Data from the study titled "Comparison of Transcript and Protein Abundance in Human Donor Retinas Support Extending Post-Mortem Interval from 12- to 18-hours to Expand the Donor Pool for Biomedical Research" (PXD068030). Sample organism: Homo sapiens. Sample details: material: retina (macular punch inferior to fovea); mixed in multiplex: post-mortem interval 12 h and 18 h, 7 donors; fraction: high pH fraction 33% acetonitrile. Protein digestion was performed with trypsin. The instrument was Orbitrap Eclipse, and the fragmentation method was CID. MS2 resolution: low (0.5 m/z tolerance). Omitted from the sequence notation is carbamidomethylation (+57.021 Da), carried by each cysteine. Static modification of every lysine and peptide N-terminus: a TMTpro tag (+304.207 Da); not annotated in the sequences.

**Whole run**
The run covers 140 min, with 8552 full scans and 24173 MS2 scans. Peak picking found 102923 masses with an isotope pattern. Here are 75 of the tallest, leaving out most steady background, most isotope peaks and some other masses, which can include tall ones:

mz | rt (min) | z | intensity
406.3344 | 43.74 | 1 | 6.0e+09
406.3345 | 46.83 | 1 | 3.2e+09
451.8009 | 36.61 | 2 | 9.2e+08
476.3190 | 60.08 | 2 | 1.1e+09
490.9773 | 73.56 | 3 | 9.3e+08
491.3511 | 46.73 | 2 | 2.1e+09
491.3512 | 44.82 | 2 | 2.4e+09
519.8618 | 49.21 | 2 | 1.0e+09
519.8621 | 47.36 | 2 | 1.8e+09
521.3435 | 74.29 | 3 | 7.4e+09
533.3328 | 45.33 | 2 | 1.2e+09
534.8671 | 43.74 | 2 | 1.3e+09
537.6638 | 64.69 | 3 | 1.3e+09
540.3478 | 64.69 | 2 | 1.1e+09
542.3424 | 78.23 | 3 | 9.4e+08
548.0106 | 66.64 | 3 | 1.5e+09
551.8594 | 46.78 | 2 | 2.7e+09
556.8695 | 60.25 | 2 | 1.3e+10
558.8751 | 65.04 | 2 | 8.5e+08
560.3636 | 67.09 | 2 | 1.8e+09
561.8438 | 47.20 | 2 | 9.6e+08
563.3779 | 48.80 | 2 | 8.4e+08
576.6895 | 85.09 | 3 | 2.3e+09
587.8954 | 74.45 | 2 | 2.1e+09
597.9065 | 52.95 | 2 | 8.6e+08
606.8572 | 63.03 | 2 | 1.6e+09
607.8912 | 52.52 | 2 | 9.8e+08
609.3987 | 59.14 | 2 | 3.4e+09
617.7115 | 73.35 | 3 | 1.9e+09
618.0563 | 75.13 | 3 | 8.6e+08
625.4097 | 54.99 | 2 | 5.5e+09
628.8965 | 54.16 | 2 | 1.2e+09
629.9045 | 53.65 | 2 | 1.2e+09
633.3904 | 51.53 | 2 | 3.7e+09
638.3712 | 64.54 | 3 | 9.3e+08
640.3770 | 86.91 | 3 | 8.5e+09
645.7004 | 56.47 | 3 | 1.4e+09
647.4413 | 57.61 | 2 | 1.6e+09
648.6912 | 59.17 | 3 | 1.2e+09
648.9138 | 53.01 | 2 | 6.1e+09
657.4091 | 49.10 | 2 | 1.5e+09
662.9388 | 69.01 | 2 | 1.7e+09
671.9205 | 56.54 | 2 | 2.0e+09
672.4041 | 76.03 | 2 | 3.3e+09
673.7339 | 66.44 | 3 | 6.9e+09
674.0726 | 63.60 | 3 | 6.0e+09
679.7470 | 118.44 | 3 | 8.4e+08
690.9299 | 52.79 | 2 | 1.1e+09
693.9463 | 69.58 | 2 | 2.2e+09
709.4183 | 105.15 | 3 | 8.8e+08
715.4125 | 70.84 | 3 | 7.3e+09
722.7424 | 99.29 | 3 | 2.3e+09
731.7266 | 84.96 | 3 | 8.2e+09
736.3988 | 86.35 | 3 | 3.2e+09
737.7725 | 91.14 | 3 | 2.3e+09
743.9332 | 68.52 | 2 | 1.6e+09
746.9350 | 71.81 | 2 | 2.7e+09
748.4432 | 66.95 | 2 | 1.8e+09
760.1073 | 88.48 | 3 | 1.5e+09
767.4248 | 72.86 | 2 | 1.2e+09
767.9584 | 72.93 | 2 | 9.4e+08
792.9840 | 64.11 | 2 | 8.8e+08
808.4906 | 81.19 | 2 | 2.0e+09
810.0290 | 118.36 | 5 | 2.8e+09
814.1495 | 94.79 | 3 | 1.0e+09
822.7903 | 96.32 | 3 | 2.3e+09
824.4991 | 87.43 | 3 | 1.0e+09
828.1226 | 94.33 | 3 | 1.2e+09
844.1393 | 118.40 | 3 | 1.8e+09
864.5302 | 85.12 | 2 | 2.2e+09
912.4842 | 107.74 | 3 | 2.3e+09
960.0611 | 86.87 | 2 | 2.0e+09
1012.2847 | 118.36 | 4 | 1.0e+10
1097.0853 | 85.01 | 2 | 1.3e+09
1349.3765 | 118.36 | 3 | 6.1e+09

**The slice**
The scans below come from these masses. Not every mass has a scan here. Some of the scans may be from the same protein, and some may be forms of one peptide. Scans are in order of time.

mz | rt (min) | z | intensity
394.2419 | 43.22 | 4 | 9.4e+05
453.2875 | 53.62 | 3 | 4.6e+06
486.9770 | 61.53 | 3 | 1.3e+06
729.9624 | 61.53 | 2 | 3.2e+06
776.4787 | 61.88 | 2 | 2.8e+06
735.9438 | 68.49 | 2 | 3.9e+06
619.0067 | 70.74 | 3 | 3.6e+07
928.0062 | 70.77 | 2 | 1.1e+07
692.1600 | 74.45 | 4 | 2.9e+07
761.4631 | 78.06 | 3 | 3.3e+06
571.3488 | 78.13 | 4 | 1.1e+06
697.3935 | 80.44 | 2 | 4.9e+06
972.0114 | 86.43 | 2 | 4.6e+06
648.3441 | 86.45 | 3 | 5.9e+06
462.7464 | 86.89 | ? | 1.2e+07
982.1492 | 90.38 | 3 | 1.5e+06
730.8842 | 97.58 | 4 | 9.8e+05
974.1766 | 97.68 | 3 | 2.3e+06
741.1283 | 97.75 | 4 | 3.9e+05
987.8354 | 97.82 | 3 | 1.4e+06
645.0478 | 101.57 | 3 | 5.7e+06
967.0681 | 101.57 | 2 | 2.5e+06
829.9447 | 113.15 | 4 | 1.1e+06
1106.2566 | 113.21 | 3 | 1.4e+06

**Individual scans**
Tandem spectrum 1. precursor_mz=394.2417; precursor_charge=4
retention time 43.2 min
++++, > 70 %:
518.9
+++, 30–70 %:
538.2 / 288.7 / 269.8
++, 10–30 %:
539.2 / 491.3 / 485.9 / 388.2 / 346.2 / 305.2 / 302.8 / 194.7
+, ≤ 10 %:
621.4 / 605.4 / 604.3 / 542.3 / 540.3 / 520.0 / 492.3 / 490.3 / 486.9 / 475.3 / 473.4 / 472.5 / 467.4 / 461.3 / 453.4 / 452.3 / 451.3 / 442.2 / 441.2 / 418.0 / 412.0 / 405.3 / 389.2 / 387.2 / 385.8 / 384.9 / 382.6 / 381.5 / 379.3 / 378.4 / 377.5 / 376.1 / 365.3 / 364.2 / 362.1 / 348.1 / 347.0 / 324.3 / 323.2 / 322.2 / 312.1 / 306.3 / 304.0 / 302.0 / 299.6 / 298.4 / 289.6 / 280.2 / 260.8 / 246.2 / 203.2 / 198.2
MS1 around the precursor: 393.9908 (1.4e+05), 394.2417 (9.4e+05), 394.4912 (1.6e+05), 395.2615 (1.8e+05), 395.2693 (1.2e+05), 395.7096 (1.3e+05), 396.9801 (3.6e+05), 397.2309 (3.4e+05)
Fragment ions: {"y2": 312.1, "y3": 441.2, "y4": 538.2, "y4^2": 269.8, "y5^2": 485.9, "b1": 491.3, "b2": 604.3, "b2^2": 302.8, "b3^2": 518.9, "y3+i": 442.2, "b1+i": 492.3, "y4+i": 539.2, "b2+i": 605.4}
Possible identities: {"WLKPEHR": 0.99}

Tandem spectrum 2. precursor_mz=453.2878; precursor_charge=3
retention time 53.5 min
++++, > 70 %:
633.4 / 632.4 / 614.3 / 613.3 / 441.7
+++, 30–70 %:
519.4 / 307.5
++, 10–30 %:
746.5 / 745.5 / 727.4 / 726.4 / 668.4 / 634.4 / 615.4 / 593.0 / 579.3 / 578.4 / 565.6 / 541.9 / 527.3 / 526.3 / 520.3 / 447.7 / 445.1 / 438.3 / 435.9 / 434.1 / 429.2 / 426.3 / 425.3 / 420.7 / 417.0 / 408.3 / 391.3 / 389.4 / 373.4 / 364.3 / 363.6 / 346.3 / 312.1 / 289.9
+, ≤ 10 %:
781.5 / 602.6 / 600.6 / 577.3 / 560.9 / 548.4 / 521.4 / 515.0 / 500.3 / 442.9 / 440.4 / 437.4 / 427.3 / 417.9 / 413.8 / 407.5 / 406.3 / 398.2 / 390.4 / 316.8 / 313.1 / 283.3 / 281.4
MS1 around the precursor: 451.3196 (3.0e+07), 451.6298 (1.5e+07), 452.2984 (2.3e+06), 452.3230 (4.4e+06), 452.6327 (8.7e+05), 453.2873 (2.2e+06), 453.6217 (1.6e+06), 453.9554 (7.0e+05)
Fragment ions: {"y2": 312.1, "y3": 425.3, "y4": 526.3, "y5": 613.3, "y5^2": 307.5, "y6": 726.4, "b1": 406.3, "b2": 519.4, "b3": 632.4, "b4": 745.5, "b4^2": 373.4, "b5^2": 417.0, "b3-H2O": 614.3, "b7-H2O^2": 515.0, "b3-H2O+i": 615.4}
Possible identities: {"TLLISTLHR": 0.99}

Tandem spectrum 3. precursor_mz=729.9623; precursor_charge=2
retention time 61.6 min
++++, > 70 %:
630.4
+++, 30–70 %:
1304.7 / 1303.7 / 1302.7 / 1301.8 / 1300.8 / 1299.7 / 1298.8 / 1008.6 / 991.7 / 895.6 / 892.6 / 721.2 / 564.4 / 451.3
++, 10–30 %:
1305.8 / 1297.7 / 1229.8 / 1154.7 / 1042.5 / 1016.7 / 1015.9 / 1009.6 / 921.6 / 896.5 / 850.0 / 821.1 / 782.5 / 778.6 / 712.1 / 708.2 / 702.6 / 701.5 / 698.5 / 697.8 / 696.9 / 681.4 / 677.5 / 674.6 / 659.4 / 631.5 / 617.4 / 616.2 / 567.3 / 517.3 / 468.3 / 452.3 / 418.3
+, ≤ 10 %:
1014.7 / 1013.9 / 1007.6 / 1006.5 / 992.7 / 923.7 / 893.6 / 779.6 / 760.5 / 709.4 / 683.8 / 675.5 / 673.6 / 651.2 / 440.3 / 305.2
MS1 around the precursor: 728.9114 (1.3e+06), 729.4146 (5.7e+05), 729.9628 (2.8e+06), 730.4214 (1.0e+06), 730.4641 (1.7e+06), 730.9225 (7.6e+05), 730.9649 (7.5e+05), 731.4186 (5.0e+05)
Fragment ions: {"y1": 451.3, "y2": 564.4, "y3": 677.5, "y4": 778.6, "y5": 892.6, "y6": 991.7, "b1": 468.3, "b2": 567.3, "b3": 681.4, "b4": 782.5, "b5": 895.6, "b6": 1008.6, "y3-H2O": 659.4, "y4-H2O": 760.5, "a1": 440.3, "p-H2O^2": 721.2, "y1+i": 452.3, "y4+i": 779.6, "y5+i": 893.6, "b5+i": 896.5, "y6+i": 992.7, "b6+i": 1009.6}
Possible identities: {"YVNTLLK": 0.99}

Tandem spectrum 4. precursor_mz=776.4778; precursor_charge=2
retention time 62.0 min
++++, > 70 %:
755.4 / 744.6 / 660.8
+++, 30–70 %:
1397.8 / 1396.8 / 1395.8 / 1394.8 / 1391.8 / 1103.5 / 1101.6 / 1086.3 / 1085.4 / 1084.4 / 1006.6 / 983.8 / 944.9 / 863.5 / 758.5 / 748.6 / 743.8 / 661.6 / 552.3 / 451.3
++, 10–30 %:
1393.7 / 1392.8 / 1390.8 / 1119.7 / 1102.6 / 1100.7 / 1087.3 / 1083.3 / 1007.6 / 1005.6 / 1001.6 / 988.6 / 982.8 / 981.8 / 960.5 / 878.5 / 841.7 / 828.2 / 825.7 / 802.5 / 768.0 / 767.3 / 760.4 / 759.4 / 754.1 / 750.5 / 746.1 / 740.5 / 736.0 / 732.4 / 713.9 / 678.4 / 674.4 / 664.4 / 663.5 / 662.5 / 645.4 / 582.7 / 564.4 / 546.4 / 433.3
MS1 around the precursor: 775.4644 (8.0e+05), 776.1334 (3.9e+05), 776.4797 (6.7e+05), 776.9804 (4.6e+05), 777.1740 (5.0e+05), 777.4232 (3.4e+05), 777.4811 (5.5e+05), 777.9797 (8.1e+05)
Fragment ions: {"y1": 451.3, "y2": 564.4, "y3": 750.5, "y4": 878.5, "y5": 1006.6, "y6": 1119.7, "b1": 433.3, "b2": 546.4, "b3": 674.4, "b4": 802.5, "b5": 988.6, "b6": 1101.6, "y3-H2O": 732.4, "p-H2O^2": 767.3, "y5+i": 1007.6, "b6+i": 1102.6}
Possible identities: {"QIQQWIK": 0.99}

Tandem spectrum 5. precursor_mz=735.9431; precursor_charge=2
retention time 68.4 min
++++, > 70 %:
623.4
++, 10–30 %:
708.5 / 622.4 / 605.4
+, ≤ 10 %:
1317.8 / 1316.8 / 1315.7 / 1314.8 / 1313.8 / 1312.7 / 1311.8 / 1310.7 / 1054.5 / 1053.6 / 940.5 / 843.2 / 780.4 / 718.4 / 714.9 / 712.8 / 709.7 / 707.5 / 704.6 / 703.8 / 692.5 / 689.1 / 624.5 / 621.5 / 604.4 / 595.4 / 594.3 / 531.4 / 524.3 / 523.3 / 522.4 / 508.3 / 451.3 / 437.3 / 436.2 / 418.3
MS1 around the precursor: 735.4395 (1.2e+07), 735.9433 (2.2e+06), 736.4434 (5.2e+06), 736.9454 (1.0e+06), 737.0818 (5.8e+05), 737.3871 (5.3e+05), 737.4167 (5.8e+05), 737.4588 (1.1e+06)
Fragment ions: {"y5-NH3": 595.4}
Possible identities: {"LICPAILNPR": 0.90}

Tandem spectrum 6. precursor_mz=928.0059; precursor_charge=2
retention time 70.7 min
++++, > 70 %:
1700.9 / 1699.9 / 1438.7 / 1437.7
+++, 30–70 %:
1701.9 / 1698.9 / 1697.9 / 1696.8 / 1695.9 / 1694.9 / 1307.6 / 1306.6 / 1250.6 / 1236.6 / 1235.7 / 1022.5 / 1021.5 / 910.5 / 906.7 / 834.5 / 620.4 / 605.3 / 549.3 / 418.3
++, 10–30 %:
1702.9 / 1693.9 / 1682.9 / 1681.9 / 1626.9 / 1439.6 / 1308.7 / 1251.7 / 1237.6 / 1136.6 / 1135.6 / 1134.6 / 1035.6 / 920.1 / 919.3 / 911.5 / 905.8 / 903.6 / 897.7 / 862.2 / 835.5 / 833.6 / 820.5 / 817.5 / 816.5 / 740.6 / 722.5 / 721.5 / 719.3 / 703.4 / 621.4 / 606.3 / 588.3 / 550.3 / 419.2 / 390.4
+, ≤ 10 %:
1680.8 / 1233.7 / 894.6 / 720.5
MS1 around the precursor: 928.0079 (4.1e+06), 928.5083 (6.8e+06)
Fragment ions: {"y5": 605.3, "y6": 719.3, "y7": 820.5, "y9": 1021.5, "y10": 1134.6, "y11": 1235.7, "y12": 1306.6, "y13": 1437.7, "b1": 418.3, "b2": 549.3, "b3": 620.4, "b4": 721.5, "b5": 834.5, "b7": 1035.6, "b8": 1136.6, "b9": 1250.6, "b13": 1680.8, "y5-NH3": 588.3, "b4-H2O": 703.4, "b5-H2O": 816.5, "b6-H2O": 903.6, "b9-NH3": 1233.7, "a1": 390.4, "p-H2O^2": 919.3, "b1+i": 419.2, "b2+i": 550.3, "y5+i": 606.3, "b3+i": 621.4, "b4+i": 722.5, "b5-H2O+i": 817.5, "b5+i": 835.5, "y9+i": 1022.5, "y10+i": 1135.6, "b9+i": 1251.7}
Possible identities: {"LMATLSNTNPSFVR": 0.99}

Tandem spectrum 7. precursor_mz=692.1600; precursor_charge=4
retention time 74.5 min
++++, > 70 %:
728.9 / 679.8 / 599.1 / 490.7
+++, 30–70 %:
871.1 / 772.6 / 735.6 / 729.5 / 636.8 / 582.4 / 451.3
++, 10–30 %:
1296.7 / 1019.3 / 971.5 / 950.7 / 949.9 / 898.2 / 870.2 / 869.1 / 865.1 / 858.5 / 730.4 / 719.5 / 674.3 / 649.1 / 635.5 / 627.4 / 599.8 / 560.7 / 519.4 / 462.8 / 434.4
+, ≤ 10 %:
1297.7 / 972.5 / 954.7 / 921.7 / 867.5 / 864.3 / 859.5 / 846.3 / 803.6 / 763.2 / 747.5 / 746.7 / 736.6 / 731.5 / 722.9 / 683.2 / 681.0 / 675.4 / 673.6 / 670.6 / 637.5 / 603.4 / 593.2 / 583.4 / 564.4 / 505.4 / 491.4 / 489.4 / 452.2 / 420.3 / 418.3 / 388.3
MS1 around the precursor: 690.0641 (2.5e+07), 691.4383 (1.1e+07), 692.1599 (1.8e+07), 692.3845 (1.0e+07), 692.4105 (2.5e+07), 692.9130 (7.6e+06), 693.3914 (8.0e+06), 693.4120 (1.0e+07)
Fragment ions: {"y1": 451.3, "y2": 582.4, "y3": 729.5, "y4": 858.5, "y5": 971.5, "y8": 1296.7, "y8^2": 649.1, "y9^2": 865.1, "y10^2": 921.7, "y11^2": 949.9, "b1": 418.3, "b2": 489.4, "b6": 867.5, "b7^2": 462.8, "b8^2": 519.4, "b9^2": 735.6, "b9^3": 490.7, "b11^3": 560.7, "b12^2": 898.2, "b12^3": 599.1, "b13^2": 954.7, "b13^3": 636.8, "b14^2": 1019.3, "b15^3": 728.9, "b16^3": 772.6, "y2-H2O": 564.4, "b6^2 or y1-NH3": 434.4, "b14^3 or y12^3": 679.8, "y1+i": 452.2, "y2+i": 583.4, "y4+i": 859.5, "y5+i": 972.5, "y8+i": 1297.7}
Possible identities: {"IAPSGHGLKPLDIEFMK": 0.99}

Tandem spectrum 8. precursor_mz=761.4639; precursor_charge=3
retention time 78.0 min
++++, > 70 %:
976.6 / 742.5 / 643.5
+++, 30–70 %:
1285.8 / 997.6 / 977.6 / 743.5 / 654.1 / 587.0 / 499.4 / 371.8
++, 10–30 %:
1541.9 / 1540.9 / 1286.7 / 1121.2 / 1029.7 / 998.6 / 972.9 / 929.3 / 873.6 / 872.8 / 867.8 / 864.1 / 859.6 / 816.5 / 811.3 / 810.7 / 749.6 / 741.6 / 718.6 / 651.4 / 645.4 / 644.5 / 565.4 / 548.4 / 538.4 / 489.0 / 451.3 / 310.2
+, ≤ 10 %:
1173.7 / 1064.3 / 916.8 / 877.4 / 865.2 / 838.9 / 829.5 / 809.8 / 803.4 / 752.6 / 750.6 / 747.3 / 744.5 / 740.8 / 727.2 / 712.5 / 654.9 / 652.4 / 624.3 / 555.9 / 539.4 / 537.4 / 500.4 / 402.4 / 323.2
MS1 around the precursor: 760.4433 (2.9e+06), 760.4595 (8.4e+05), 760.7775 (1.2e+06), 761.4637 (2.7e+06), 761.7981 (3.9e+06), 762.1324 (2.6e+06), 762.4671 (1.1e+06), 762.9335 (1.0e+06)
Fragment ions: {"y1": 451.3, "y2": 548.4, "y3": 645.4, "y3^2": 323.2, "y4": 742.5, "y4^2": 371.8, "y5": 829.5, "y7": 997.6, "y7^2": 499.4, "y8^2": 555.9, "y10^2": 654.1, "b6": 877.4, "b7": 976.6, "b7^2": 489.0, "b8^2": 537.4, "b9^2": 587.0, "b10": 1285.8, "b10^2": 643.5, "b13": 1540.9, "b16^2": 916.8, "b12-H2O^2": 718.6, "b14-H2O^2": 810.7, "a3": 624.3, "y4+i": 743.5, "b7+i": 977.6, "y7+i": 998.6, "b10+i": 1286.7, "b13+i": 1541.9}
Possible identities: {"TVFPGAVPVLPASPPPK": 0.99}

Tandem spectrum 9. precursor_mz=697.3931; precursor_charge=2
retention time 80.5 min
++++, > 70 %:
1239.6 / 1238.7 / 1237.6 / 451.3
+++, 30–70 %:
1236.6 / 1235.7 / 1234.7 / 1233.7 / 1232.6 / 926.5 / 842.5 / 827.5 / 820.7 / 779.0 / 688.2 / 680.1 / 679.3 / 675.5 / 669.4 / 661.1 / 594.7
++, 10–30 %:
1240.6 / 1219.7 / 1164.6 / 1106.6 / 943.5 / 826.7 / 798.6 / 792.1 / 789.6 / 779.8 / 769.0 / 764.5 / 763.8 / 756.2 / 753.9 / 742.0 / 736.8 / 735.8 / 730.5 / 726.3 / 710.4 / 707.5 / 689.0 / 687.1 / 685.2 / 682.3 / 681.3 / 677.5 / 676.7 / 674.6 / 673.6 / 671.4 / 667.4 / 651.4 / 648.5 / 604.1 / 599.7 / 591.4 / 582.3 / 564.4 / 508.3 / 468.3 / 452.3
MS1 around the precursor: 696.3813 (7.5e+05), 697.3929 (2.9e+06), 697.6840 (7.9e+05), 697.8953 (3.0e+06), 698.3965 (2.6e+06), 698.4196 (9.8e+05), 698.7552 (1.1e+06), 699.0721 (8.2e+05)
Fragment ions: {"y3": 451.3, "y7": 926.5, "b1": 468.3, "b2": 582.3, "b4": 842.5, "b5": 943.5, "b6": 1106.6, "b7": 1219.7, "b2-H2O": 564.4, "a3": 667.4, "p-H2O^2": 688.2, "y3+i": 452.3}
Possible identities: {"YNIFTYLR": 0.95}

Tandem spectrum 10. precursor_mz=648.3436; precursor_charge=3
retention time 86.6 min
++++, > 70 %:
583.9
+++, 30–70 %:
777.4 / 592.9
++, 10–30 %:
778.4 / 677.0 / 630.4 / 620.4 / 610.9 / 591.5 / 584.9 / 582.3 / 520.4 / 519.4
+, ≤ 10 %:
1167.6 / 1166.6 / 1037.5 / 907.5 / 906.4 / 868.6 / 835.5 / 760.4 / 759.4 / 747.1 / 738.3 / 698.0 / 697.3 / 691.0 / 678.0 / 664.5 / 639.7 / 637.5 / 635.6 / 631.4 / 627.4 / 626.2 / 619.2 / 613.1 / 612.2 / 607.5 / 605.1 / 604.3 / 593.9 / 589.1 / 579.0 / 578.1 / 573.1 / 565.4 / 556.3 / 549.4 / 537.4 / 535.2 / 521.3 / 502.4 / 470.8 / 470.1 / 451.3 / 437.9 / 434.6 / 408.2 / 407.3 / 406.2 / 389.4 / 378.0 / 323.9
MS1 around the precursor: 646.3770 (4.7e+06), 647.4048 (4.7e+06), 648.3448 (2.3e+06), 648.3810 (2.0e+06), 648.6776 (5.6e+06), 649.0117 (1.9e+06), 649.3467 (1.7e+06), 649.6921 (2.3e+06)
Fragment ions: {"y4": 549.4, "y6": 759.4, "y7": 906.4, "y9^2": 583.9, "y10^2": 677.0, "b2": 520.4, "b3": 591.5, "b4": 777.4, "b6": 1037.5, "b6^2": 519.4, "b7^2": 592.9, "b9^2": 698.0, "b2+i": 521.3, "b4+i": 778.4, "y7+i": 907.5}
Possible identities: {"NTAWPYFLPM[+15.9949]LNR": 0.99}

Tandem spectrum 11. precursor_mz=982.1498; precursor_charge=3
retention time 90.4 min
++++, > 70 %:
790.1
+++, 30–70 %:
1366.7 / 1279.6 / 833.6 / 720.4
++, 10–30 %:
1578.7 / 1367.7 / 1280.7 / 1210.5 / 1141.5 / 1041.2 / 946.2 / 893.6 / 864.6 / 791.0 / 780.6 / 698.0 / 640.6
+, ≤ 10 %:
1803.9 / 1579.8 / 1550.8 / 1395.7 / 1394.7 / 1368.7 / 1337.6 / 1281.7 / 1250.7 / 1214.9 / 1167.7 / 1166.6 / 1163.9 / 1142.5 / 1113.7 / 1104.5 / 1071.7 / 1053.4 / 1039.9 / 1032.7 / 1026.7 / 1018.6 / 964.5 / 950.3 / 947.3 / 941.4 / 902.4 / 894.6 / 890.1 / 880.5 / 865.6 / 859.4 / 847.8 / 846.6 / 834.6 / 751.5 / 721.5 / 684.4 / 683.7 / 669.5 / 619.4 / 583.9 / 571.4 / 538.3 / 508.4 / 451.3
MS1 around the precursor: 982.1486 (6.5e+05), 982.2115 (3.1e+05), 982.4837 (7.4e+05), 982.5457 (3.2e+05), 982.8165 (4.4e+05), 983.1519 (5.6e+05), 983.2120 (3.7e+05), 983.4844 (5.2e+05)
Fragment ions: {"y1": 451.3, "y2": 508.4, "y4": 720.4, "y5": 880.5, "y7": 1141.5, "y7^2": 571.4, "y9": 1337.6, "y9^2": 669.5, "y10": 1394.7, "y10^2": 698.0, "y12": 1578.7, "y12^2": 790.1, "y13^2": 833.6, "y14^2": 890.1, "y15^2": 946.2, "y16^2": 1026.7, "b5": 1053.4, "b6": 1166.6, "b7": 1279.6, "b7^2": 640.6, "b8": 1366.7, "b10": 1550.8, "b13": 1803.9, "b13^2": 902.4, "y6-NH3": 964.5, "b13-H2O^2 or b4": 893.6, "b18-H2O^2 or b18-NH3^2": 1210.5, "y4+i": 721.5, "y7+i": 1142.5, "b7+i": 1280.7, "b8+i": 1367.7, "y10+i": 1395.7, "y12+i": 1579.8}
Possible identities: {"CEWLCLLSPSGPVCTCPN[+0.9840]GK": 0.95}

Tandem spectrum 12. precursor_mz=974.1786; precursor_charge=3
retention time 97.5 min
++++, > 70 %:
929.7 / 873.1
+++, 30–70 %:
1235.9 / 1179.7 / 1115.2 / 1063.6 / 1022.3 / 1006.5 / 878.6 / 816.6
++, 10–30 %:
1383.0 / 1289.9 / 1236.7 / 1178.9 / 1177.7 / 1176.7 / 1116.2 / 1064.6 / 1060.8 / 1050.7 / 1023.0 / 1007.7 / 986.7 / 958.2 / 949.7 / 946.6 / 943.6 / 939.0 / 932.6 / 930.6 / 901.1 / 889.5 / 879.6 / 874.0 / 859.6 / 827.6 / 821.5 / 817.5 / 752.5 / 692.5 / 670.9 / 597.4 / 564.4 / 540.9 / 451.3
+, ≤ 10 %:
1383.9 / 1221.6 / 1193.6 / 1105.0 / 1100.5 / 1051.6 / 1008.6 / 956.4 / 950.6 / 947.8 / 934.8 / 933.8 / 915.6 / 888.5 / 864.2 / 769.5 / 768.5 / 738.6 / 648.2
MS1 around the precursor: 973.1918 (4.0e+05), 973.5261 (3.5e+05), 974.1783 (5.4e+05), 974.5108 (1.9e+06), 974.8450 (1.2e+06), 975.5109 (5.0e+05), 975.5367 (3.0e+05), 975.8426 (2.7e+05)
Fragment ions: {"y1": 451.3, "y2": 564.4, "y3": 692.5, "y4": 821.5, "y5": 878.6, "y7": 1006.5, "y8": 1063.6, "y9": 1176.7, "y10": 1289.9, "b6^2": 540.9, "b7": 1193.6, "b7^2": 597.4, "b8^2": 670.9, "b9^2": 752.5, "b10^2": 816.6, "b11^2": 873.1, "b12^2": 929.7, "b13^2": 958.2, "b14^2": 986.7, "b15^2": 1022.3, "b16^2": 1050.7, "b17^2": 1115.2, "b18^2": 1178.9, "b19^2": 1235.9, "y5+i": 879.6, "y8+i": 1064.6, "y9+i": 1177.7}
Possible identities: {"DECSFHIFYQLLGGAGEQLK": 0.99}

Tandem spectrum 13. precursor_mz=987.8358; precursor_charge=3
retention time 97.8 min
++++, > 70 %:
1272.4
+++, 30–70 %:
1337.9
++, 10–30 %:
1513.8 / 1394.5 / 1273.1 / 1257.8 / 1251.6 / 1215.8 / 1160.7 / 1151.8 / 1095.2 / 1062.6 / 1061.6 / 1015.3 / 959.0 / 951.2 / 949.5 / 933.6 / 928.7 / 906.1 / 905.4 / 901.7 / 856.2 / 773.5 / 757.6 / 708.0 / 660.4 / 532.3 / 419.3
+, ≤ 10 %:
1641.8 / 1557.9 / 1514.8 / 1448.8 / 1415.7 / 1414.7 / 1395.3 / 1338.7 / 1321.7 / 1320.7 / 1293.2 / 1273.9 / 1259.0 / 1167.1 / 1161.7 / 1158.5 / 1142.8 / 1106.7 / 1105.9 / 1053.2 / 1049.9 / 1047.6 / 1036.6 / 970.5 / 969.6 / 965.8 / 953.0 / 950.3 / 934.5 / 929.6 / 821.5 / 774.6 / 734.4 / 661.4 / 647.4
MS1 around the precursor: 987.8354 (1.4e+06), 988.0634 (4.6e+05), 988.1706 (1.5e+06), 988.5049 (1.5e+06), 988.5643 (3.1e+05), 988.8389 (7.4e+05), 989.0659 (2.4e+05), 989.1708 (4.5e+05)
Fragment ions: {"y3": 419.3, "y4": 532.3, "y5": 660.4, "y6": 773.5, "y7": 933.6, "y9": 1061.6, "y10": 1160.7, "y11": 1320.7, "y12": 1448.8, "y14^2": 856.2, "b3": 647.4, "b4": 734.4, "b5": 821.5, "b6": 949.5, "b7": 1036.6, "b9": 1251.6, "b10": 1414.7, "b10^2": 708.0, "b11": 1513.8, "b11^2": 757.6, "b12": 1641.8, "b13^2": 901.7, "b14^2": 951.2, "b16^2": 1015.3, "b17^2": 1095.2, "b18^2": 1151.8, "b19^2": 1215.8, "b20^2": 1272.4, "b21^2": 1337.9, "b22^2": 1394.5, "y5+i": 661.4, "y7+i": 934.5, "b6+i": 950.3, "y9+i": 1062.6, "y10+i": 1161.7, "y11+i": 1321.7, "b10+i": 1415.7, "b11+i": 1514.8}
Possible identities: {"TQLSSQSSQYVQCVAGCLQLMLR": 0.99}

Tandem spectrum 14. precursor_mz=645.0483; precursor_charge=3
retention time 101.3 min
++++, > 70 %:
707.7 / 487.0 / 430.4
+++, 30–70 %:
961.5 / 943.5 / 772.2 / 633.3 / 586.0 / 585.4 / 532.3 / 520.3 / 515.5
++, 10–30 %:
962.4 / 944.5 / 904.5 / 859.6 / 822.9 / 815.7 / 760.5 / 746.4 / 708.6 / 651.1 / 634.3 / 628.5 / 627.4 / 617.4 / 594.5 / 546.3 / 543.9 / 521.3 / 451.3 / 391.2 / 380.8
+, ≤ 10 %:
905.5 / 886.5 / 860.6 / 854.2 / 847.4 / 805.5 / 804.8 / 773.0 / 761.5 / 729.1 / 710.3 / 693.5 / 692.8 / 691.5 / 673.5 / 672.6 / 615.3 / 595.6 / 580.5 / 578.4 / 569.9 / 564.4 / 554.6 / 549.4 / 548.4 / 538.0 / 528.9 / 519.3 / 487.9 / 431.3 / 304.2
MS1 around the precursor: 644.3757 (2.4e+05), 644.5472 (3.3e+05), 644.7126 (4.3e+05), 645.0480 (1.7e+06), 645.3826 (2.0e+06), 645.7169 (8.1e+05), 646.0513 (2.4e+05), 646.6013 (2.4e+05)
Fragment ions: {"y2": 304.2, "y3": 391.2, "y4": 520.3, "y5": 633.3, "y6": 746.4, "y7": 847.4, "y8": 904.5, "y9": 961.5, "y10^2": 538.0, "b2": 519.3, "b4": 760.5, "b5": 859.6, "b5^2": 430.4, "b6^2": 487.0, "b7^2": 515.5, "b8^2": 543.9, "b9^2": 594.5, "b10^2": 651.1, "b11^2": 707.7, "b12^2": 772.2, "b13^2": 815.7, "y5-H2O": 615.3, "y8-H2O": 886.5, "y10-H2O^2": 528.9, "y11-H2O^2": 578.4, "b9-H2O^2": 585.4, "y4+i": 521.3, "y5+i": 634.3, "b4+i": 761.5, "b5+i": 860.6, "y8+i": 905.5, "y9+i": 962.4}
Possible identities: {"TLLQVLGGTILESER": 0.99}

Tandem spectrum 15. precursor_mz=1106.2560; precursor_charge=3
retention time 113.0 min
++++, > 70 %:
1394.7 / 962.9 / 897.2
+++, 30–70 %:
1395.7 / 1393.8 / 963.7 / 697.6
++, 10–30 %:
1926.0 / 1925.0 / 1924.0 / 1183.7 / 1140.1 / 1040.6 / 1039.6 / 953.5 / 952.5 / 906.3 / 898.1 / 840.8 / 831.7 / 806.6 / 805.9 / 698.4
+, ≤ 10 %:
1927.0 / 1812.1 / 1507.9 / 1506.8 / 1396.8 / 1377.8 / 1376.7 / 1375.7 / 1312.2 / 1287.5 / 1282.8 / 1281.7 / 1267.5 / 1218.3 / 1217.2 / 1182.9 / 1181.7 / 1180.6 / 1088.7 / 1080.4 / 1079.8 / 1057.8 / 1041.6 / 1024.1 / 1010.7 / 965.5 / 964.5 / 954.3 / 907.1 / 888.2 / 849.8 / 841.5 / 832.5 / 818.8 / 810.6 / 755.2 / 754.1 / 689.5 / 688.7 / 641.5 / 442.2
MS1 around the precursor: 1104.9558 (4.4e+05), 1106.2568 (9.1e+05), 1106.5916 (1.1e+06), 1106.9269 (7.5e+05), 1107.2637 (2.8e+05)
Fragment ions: {"y10": 952.5, "y11": 1039.6, "y14": 1393.8, "y14^2": 697.6, "y15": 1506.8, "y15^2": 754.1, "b8": 1180.6, "b9": 1281.7, "b10": 1394.7, "b12^2": 805.9, "b14^2": 906.3, "b15": 1924.0, "b15^2": 962.9, "y14-H2O": 1375.7, "b14-H2O^2": 897.2, "y11+i": 1040.6, "b9+i": 1282.8, "b10+i": 1395.7}
Possible identities: {"VGYWAEGLTLDTSLIPWASPSAGPLPASR": 0.90}

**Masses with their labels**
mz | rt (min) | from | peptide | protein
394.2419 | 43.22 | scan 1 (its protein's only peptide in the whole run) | WLKPEHR | ALDH16A1 (rests on one peptide)
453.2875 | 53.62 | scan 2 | TLLISTLHR | LRP1
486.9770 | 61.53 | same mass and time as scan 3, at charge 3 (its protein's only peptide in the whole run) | YVNTLLK | IPO13 (rests on one peptide)
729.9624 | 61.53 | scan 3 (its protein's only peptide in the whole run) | YVNTLLK | IPO13 (rests on one peptide)
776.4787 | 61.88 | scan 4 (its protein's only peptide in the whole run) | QIQQWIK | MTIF3 (rests on one peptide)
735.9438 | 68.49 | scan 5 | LICPAILNPR | RASA1
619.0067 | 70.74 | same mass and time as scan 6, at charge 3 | LMATLSNTNPSFVR | MYH14
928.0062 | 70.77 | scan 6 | LMATLSNTNPSFVR | MYH14
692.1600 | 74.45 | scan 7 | IAPSGHGLKPLDIEFMK | SEPTIN7
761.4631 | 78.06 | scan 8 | TVFPGAVPVLPASPPPK | EPS15L1
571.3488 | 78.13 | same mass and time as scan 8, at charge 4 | TVFPGAVPVLPASPPPK | EPS15L1
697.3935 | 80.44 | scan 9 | YNIFTYLR | GRM2
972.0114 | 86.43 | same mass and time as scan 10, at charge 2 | NTAWPYFLPM[+15.9949]LNR | ATP6V1H
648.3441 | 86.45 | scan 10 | NTAWPYFLPM[+15.9949]LNR | ATP6V1H
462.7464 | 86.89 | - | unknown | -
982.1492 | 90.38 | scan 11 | CEWLCLLSPSGPVCTCPN[+0.9840]GK | LRP1
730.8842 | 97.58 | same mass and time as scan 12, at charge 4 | DECSFHIFYQLLGGAGEQLK | MYH14
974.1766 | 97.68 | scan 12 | DECSFHIFYQLLGGAGEQLK | MYH14
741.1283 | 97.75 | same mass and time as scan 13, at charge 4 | TQLSSQSSQYVQCVAGCLQLMLR | a variant or close relative of ATP6V1H
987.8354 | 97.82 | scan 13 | TQLSSQSSQYVQCVAGCLQLMLR | a variant or close relative of ATP6V1H
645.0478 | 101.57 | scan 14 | TLLQVLGGTILESER | NOP9
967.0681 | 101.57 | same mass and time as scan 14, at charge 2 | TLLQVLGGTILESER | NOP9
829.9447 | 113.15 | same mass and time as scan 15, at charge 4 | VGYWAEGLTLDTSLIPWASPSAGPLPASR | GRM2
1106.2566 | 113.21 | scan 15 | VGYWAEGLTLDTSLIPWASPSAGPLPASR | GRM2

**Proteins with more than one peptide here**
- Scans 2 and 11: 2 peptides of Prolow-density lipoprotein receptor-related protein 1 (LRP1, Q07954). These scans cover residues 3266-3274 and 4156-4175 of its 4544 residues.
- Scans 6 and 12: 2 peptides of Myosin-14 (MYH14, Q7Z406). These scans cover residues 297-316 and 681-694 of its 1995 residues.
- Scans 9 and 15: 2 peptides of Metabotropic glutamate receptor 2 (GRM2, Q14416). These scans cover residues 453-460 and 471-499 of its 872 residues.
- Scans 10 and 13: 2 peptides of V-type proton ATPase subunit H (ATP6V1H, Q9UI12) or of its close relatives.